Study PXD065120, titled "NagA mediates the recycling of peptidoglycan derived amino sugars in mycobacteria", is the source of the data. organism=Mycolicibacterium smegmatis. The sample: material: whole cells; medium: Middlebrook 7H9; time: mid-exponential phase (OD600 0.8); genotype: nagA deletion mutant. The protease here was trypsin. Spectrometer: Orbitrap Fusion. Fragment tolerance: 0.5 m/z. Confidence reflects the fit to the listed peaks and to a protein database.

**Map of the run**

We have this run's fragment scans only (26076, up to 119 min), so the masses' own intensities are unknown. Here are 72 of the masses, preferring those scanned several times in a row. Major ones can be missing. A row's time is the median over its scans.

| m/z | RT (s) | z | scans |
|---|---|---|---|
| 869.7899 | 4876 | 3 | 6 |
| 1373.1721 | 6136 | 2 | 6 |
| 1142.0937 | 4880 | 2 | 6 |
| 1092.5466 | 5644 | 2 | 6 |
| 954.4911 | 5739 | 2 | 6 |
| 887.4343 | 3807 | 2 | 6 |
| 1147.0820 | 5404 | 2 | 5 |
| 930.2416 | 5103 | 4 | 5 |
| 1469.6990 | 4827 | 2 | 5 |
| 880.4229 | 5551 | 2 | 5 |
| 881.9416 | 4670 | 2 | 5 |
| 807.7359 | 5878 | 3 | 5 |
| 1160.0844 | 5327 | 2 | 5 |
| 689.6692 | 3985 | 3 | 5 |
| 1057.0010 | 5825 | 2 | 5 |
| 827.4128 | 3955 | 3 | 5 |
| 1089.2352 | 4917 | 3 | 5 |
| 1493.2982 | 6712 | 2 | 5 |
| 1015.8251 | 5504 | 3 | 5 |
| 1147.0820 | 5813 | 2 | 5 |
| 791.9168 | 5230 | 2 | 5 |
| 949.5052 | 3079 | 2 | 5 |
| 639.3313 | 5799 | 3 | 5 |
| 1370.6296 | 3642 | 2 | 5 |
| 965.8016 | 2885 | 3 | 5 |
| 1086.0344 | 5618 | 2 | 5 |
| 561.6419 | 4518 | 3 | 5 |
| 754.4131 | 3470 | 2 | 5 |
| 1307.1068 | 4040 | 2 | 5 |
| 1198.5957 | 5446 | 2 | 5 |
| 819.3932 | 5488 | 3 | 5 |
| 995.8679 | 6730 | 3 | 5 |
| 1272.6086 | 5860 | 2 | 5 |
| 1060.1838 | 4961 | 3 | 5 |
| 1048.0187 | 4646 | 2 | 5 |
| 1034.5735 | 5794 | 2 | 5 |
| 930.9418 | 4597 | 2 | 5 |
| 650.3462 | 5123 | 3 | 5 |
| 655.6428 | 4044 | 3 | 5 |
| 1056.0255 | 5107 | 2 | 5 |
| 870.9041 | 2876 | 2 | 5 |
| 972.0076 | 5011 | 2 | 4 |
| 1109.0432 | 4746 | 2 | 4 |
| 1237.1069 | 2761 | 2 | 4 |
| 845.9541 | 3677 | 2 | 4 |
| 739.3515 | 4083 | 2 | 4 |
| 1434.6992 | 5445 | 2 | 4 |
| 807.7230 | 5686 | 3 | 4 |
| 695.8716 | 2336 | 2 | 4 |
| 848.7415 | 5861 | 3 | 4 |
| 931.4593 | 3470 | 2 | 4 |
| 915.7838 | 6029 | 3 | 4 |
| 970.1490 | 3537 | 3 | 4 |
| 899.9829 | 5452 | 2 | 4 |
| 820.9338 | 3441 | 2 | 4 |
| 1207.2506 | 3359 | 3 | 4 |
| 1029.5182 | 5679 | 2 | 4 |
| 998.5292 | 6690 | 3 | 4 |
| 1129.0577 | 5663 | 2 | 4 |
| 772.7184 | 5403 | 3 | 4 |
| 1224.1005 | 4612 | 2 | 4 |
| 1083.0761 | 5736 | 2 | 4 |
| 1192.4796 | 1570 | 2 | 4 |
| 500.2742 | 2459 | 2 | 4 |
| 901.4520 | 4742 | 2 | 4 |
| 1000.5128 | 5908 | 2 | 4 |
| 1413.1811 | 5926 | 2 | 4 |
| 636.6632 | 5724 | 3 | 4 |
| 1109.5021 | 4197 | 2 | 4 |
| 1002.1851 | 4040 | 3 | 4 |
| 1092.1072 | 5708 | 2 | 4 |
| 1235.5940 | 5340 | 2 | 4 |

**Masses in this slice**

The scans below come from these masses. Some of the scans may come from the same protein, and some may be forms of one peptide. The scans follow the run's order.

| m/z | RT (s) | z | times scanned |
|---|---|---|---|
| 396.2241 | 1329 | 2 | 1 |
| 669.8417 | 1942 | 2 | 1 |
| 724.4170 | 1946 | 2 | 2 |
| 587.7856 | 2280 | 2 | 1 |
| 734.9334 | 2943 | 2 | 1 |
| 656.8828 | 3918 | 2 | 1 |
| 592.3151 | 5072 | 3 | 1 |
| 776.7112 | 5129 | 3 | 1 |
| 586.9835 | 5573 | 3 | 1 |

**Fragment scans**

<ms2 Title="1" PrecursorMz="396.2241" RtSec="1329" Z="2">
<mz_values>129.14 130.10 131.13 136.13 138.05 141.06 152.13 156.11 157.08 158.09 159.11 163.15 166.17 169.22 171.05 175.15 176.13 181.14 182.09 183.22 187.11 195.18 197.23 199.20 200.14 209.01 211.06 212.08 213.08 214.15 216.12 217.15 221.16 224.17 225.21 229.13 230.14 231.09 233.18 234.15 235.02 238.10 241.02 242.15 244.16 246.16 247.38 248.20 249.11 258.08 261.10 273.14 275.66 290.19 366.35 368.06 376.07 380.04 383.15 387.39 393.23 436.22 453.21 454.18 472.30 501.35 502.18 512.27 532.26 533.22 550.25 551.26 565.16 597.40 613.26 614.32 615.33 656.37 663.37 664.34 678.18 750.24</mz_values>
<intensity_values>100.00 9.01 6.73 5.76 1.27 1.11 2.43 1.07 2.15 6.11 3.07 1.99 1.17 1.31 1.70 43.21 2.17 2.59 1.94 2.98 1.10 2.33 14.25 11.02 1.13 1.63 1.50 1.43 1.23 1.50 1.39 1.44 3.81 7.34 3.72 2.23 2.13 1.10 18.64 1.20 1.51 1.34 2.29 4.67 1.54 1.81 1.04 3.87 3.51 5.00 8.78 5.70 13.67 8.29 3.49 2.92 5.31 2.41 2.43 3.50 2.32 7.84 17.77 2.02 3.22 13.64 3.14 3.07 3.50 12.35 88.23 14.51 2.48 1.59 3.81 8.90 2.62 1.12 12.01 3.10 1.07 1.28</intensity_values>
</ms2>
Assignment: GAIDFLR
Assignment confidence: 95%
Protein: Response regulator (MSMEG_1082, A0QRE0)
Annotation:
  175.15 y1
  550.25 y4
  275.66 y4²⁺
  663.37 y5
  129.14 b2
  242.15 b3
  157.08 y1-H2O
  158.09 y1-NH3
  532.26 y4-H2O
  533.22 y4-NH3
  224.17 b3-H2O
  551.26 y4 isotope
  664.34 y5 isotope

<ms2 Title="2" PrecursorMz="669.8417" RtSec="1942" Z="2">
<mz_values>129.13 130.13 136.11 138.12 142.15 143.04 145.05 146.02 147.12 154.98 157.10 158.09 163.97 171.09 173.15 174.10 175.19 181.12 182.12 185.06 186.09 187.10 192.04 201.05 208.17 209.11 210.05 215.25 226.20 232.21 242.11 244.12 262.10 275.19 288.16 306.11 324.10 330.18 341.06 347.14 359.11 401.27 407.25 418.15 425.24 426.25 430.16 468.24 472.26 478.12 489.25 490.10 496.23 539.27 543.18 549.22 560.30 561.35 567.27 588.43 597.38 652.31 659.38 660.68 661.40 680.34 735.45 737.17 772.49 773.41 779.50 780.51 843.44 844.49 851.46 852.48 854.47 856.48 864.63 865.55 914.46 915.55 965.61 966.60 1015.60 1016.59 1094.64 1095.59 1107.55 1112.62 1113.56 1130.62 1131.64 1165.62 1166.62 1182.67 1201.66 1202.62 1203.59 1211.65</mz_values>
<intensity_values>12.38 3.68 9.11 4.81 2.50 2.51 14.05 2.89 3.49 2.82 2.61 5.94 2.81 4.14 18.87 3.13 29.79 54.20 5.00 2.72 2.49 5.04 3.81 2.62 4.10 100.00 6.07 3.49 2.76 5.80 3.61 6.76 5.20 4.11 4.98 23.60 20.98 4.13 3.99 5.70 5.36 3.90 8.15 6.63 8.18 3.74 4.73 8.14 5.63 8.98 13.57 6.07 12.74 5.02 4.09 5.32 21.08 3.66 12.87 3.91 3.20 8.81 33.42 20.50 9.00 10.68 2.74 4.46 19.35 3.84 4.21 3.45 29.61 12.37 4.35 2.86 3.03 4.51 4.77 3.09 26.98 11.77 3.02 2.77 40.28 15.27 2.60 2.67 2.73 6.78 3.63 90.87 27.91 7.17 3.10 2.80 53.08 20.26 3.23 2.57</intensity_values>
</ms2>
Assignment: HADTAALVAAAGDR
Assignment confidence: 99%
Protein: 6-phosphogluconolactonase (pgl, A0QWX6)
Annotation:
  175.19 y1
  347.14 y3
  418.15 y4
  489.25 y5
  560.30 y6
  659.38 y7
  772.49 y8
  843.44 y9
  914.46 y10
  1015.60 y11
  1130.62 y12
  1201.66 y13
  209.11 b2
  324.10 b3
  425.24 b4
  496.23 b5
  567.27 b6
  680.34 b7
  779.50 b8
  157.10 y1-H2O
  158.09 y1-NH3
  401.27 y4-NH3
  472.26 y5-NH3
  1112.62 y12-H2O
  306.11 b3-H2O
  407.25 b4-H2O
  478.12 b5-H2O
  549.22 b6-H2O
  181.12 a2
  468.24 a5
  539.27 a6
  652.31 a7
  660.68 precursor-H2O²⁺
  490.10 y5 isotope
  561.35 y6 isotope
  773.41 y8 isotope
  844.49 y9 isotope
  915.55 y10 isotope
  1016.59 y11 isotope
  1131.64 y12 isotope
  1202.62 y13 isotope

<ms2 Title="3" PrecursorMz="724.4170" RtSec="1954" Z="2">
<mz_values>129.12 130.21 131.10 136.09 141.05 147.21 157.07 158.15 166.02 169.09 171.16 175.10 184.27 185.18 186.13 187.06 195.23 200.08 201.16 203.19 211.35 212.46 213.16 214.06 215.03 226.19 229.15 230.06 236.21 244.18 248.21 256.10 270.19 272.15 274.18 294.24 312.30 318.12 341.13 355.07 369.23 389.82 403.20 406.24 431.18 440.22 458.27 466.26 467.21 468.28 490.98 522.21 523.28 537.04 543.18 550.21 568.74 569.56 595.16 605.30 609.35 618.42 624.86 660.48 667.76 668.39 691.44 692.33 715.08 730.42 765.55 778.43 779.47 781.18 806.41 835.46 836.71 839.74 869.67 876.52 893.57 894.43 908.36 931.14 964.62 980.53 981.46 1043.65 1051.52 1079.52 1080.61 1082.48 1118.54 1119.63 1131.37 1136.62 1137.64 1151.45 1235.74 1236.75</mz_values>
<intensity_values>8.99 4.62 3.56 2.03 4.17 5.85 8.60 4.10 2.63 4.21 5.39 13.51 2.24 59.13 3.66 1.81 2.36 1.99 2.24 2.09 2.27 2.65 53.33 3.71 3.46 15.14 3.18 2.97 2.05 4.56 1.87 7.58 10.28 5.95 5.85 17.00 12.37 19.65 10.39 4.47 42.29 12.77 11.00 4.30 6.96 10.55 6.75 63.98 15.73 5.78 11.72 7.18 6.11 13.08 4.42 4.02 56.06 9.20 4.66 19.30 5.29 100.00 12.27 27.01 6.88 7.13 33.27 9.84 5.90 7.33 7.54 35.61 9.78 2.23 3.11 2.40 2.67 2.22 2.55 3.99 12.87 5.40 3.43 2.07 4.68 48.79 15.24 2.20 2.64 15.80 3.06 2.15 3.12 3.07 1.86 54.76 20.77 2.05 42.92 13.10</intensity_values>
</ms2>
Assignment: LVVGVSDSPKPPPR
Assignment confidence: 99%
Protein: 6-phosphogluconolactonase (pgl, A0QWX6)
Annotation:
  175.10 y1
  272.15 y2
  466.26 y4
  691.44 y6
  778.43 y7
  389.82 y7²⁺
  893.57 y8
  980.53 y9
  490.98 y9²⁺
  1136.62 y11
  568.74 y11²⁺
  1235.74 y12
  618.42 y12²⁺
  213.16 b2
  312.30 b3
  468.28 b5
  157.07 y1-H2O
  876.52 y8-NH3
  1118.54 y11-H2O
  195.23 b2-H2O
  294.24 b3-H2O
  964.62 b10-H2O
  185.18 a2
  369.23 y3 or b4
  1079.52 y10 or b11
  467.21 y4 isotope
  692.33 y6 isotope
  779.47 y7 isotope
  894.43 y8 isotope
  981.46 y9 isotope
  1137.64 y11 isotope
  1236.75 y12 isotope

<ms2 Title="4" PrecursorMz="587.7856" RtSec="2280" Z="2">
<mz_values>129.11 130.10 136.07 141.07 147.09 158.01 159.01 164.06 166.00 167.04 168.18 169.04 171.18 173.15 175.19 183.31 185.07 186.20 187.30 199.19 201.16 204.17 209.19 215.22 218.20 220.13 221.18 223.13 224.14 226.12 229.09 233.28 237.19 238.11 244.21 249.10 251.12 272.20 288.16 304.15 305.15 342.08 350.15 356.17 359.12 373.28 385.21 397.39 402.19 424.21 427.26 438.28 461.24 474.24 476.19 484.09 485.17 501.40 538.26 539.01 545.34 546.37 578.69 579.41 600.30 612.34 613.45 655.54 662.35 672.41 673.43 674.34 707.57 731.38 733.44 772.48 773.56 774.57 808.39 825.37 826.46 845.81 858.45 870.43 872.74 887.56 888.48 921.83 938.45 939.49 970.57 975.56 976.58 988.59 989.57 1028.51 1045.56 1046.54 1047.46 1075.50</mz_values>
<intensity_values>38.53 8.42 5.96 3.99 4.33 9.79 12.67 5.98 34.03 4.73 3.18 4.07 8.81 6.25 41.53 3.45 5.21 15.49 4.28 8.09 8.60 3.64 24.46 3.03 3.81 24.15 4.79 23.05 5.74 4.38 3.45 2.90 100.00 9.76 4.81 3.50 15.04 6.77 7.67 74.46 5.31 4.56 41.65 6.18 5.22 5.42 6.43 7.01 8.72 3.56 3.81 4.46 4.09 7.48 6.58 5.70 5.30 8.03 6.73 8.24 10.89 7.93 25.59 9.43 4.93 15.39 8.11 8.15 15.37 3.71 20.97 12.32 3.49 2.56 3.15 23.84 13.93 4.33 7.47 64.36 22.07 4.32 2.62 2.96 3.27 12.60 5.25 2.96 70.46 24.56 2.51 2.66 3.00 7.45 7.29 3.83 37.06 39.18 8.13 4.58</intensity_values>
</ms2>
Assignment: VHIYWGDER
Assignment confidence: 99%
Protein: 6-phosphogluconolactonase (pgl, A0QWX6)
Annotation:
  175.19 y1
  304.15 y2
  476.19 y4
  662.35 y5
  825.37 y6
  938.45 y7
  1075.50 y8
  237.19 b2
  350.15 b3
  158.01 y1-NH3
  402.19 y3-NH3
  808.39 y6-NH3
  220.13 b2-NH3
  209.19 a2
  578.69 precursor-H2O²⁺
  136.07 Imm-Y
  159.01 Imm-W
  826.46 y6 isotope
  939.49 y7 isotope

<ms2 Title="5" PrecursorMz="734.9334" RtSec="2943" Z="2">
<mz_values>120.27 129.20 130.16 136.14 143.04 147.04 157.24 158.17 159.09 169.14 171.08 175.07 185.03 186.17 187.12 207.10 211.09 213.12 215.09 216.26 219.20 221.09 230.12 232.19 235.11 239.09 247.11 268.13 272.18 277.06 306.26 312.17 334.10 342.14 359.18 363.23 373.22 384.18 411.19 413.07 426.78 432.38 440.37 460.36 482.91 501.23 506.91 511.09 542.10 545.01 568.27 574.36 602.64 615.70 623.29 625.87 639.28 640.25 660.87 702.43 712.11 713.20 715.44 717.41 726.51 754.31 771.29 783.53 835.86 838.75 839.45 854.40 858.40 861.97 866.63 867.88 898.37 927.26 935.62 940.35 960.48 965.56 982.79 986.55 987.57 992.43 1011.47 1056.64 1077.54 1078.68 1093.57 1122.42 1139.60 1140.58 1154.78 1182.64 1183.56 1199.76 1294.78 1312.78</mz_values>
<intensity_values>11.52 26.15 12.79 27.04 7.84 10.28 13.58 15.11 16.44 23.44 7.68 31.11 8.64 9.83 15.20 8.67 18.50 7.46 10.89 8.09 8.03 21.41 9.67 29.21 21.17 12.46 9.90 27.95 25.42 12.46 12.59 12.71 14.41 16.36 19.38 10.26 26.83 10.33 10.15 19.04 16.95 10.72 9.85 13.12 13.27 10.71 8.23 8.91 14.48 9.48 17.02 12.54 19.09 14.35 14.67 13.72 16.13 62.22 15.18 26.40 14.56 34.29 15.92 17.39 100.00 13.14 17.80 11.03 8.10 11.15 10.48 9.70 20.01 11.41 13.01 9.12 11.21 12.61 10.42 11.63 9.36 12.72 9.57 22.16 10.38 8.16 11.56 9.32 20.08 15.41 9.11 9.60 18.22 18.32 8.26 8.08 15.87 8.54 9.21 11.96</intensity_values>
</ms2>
Assignment: RITLTLPAVQNSR
Assignment confidence: 98%
Protein: 6-phosphogluconolactonase (pgl, A0QWX6)
Annotation:
  175.07 y1
  771.29 y7
  1199.76 y11
  1312.78 y12
  866.63 b8
  965.56 b9
  1093.57 b10
  1294.78 b12
  359.18 y3-NH3
  568.27 b5-NH3
  129.20 a1

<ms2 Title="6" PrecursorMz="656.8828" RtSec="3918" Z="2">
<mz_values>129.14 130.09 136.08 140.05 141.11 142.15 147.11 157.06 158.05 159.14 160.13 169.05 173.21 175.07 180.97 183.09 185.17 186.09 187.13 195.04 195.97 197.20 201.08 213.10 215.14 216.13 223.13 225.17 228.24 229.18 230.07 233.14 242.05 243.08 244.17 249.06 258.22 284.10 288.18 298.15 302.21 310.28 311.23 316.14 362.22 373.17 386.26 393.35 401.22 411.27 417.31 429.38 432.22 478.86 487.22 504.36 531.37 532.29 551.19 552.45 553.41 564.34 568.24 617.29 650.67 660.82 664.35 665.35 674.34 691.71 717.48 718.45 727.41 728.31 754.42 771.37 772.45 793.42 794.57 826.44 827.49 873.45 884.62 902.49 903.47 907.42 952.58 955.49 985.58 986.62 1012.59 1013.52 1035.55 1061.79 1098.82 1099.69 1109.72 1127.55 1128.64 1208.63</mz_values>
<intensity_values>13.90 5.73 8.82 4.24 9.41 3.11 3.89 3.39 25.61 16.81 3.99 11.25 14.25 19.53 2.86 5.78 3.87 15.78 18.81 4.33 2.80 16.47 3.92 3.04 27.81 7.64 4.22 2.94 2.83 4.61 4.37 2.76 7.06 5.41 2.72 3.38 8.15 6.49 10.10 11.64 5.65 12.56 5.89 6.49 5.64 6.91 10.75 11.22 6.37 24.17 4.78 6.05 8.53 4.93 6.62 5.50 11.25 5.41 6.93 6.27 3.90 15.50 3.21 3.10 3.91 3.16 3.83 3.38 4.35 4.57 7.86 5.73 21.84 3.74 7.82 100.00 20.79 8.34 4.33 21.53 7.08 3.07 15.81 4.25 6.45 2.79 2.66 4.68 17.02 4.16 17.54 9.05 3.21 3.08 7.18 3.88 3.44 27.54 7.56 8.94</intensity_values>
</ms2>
Assignment: ITLTLPAVQNSR
Assignment confidence: 99%
Protein: 6-phosphogluconolactonase (pgl, A0QWX6)
Annotation:
  175.07 y1
  504.36 y4
  674.34 y6
  771.37 y7
  386.26 y7²⁺
  884.62 y8
  985.58 y9
  215.14 b2
  429.38 b4
  157.06 y1-H2O
  158.05 y1-NH3
  487.22 y4-NH3
  754.42 y7-NH3
  197.20 b2-H2O
  310.28 b3-H2O
  411.27 b4-H2O
  187.13 a2
  401.22 a4
  772.45 y7 isotope
  986.62 y9 isotope

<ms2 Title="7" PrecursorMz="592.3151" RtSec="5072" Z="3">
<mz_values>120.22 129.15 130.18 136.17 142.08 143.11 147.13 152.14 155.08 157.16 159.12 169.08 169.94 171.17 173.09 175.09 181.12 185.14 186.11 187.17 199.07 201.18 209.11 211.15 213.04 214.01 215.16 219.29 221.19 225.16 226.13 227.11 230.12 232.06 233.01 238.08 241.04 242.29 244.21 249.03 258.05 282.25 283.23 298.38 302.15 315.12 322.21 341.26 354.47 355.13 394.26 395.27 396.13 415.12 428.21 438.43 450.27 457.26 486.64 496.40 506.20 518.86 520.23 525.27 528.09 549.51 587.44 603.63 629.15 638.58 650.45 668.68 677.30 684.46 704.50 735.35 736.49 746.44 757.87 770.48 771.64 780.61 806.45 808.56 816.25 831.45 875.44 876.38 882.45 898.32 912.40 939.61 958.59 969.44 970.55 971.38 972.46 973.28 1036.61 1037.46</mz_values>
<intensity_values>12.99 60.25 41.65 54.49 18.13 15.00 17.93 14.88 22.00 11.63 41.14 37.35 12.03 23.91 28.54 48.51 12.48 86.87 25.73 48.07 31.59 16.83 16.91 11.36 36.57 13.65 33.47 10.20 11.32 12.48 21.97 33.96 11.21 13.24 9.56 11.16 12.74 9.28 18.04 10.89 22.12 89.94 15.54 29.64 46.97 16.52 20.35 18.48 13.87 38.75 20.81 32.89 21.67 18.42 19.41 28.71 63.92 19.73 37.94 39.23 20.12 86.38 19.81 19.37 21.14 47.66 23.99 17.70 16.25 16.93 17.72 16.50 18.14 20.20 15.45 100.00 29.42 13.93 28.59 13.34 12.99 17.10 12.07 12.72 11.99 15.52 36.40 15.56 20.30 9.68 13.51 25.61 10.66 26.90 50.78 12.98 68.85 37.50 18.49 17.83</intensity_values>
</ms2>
Assignment: DKPALLTPGM[Oxidation]WVQFR
Assignment confidence: 99%
Protein: Allophanate hydrolase subunit 1 (MSMEI_0425, I7G1U4)
Annotation:
  175.09 y1
  322.21 y2
  450.27 y3
  549.51 y4
  735.35 y5
  882.45 y6
  1036.61 y8
  518.86 y8²⁺
  244.21 b2
  341.26 b3
  171.17 b3²⁺
  525.27 b5
  120.22 Imm-F
  159.12 Imm-W
  736.49 y5 isotope

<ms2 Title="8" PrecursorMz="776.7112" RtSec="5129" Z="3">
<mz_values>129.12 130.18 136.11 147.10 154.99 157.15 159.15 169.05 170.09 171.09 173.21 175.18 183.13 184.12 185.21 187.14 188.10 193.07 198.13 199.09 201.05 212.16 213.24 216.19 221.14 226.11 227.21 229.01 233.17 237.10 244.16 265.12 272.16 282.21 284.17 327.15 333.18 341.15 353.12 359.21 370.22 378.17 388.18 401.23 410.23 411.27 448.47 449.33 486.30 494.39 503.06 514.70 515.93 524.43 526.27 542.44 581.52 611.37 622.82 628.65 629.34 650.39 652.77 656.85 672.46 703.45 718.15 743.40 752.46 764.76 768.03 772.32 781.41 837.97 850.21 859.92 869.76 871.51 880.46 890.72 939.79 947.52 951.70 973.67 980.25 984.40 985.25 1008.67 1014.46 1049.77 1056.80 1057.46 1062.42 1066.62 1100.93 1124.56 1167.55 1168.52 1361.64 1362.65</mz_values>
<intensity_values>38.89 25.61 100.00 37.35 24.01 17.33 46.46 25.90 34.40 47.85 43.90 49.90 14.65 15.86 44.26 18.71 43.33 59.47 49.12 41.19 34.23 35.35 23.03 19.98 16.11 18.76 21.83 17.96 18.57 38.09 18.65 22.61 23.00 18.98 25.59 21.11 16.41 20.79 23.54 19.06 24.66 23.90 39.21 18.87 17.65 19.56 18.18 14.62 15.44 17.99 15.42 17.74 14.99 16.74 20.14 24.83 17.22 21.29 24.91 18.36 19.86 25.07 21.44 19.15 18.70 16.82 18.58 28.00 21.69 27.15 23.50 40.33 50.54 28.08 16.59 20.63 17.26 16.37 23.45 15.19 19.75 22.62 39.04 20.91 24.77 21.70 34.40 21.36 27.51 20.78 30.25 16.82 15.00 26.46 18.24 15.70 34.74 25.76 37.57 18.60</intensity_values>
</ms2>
Assignment: QSPGGWQLIGHTDAVMFDVNR
Assignment confidence: 99%
Protein: Allophanate hydrolase subunit 1 (MSMEI_0425, I7G1U4)
Annotation:
  175.18 y1
  388.18 y3
  650.39 y5
  781.41 y6
  880.46 y7
  1066.62 y9
  1167.55 y10
  652.77 y11²⁺
  1361.64 y12
  951.70 y16²⁺
  980.25 y17²⁺
  1008.67 y18²⁺
  1056.80 y19²⁺
  216.19 b2
  370.22 b4
  581.52 b11²⁺
  272.16 y2-NH3
  486.30 y4-NH3
  198.13 b2-H2O
  410.23 b5-NH3
  622.82 b12-H2O²⁺
  188.10 a2
  157.15 y1-H2O or b3²⁺
  159.15 Imm-W
  1168.52 y10 isotope
  1362.65 y12 isotope

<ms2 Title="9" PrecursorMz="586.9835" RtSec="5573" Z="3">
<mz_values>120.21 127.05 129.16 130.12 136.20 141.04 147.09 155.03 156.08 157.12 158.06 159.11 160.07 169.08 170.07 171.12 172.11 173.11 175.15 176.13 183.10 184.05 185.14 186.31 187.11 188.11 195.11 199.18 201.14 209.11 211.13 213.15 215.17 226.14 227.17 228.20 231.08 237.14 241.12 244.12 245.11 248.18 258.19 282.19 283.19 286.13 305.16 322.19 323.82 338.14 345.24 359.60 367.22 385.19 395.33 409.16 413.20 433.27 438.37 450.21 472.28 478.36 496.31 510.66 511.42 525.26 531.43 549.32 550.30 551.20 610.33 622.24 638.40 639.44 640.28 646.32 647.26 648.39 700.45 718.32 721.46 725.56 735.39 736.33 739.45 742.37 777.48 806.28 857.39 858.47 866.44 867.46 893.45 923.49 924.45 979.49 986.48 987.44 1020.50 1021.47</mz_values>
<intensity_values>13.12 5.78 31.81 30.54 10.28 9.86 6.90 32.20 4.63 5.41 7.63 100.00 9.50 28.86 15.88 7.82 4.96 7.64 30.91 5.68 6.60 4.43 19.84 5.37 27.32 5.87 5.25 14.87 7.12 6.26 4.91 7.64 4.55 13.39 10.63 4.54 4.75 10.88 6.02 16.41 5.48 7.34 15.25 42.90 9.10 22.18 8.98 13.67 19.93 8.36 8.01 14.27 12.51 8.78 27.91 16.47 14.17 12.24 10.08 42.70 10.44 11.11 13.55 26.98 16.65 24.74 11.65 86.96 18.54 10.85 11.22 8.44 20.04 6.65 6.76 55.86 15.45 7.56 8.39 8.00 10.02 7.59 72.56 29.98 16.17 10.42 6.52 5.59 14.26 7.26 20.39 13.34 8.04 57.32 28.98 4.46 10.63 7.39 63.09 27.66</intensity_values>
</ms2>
Against scan 7, this peptide measures about 15.99 Da lighter. Recurring here: scan 7's b2, b5, y1, y2, y3, y4 and y5. Moved by the same mass, divided by the ion's charge: scan 7's y6 to 866.44, y8 to 1020.50, y8²⁺ to 510.66.
Assignment: DKPALLTPGMWVQFR
Assignment confidence: 99%
Protein: Allophanate hydrolase subunit 1 (MSMEI_0425, I7G1U4)
Annotation:
  175.15 y1
  322.19 y2
  450.21 y3
  549.32 y4
  735.39 y5
  866.44 y6
  923.49 y7
  1020.50 y8
  510.66 y8²⁺
  244.12 b2
  525.26 b5
  638.40 b6
  739.45 b7
  893.45 b9
  157.12 y1-H2O
  158.06 y1-NH3
  305.16 y2-NH3
  226.14 b2-H2O
  721.46 b7-H2O
  438.37 b9-H2O²⁺
  646.32 b12-H2O²⁺
  120.21 Imm-F
  159.11 Imm-W
  550.30 y4 isotope
  639.44 b6 isotope
  736.33 y5 isotope
  867.46 y6 isotope
  924.45 y7 isotope
  1021.47 y8 isotope

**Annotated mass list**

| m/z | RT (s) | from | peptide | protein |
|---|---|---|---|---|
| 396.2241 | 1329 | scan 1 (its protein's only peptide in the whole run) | GAIDFLR | Response regulator (A0QRE0) (rests on one peptide) |
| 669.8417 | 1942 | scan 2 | HADTAALVAAAGDR | pgl |
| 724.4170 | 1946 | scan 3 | LVVGVSDSPKPPPR | pgl |
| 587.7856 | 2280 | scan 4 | VHIYWGDER | pgl |
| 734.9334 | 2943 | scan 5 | RITLTLPAVQNSR | pgl |
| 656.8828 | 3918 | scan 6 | ITLTLPAVQNSR | pgl |
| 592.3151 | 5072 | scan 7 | DKPALLTPGM[Oxidation]WVQFR | Allophanate hydrolase subunit 1 (I7G1U4) |
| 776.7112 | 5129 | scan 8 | QSPGGWQLIGHTDAVMFDVNR | Allophanate hydrolase subunit 1 (I7G1U4) |
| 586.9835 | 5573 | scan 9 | DKPALLTPGMWVQFR | Allophanate hydrolase subunit 1 (I7G1U4) |

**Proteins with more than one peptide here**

- Scans 2, 3, 4, 5 and 6: 5 peptides of 6-phosphogluconolactonase (pgl, A0QWX6). These scans cover residues 9-22, 66-74 and 168-194 of its 244 residues.
- Scans 7, 8 and 9: 2 peptides of Allophanate hydrolase subunit 1 (MSMEI_0425, I7G1U4). These scans cover residues 172-207 of its 210 residues.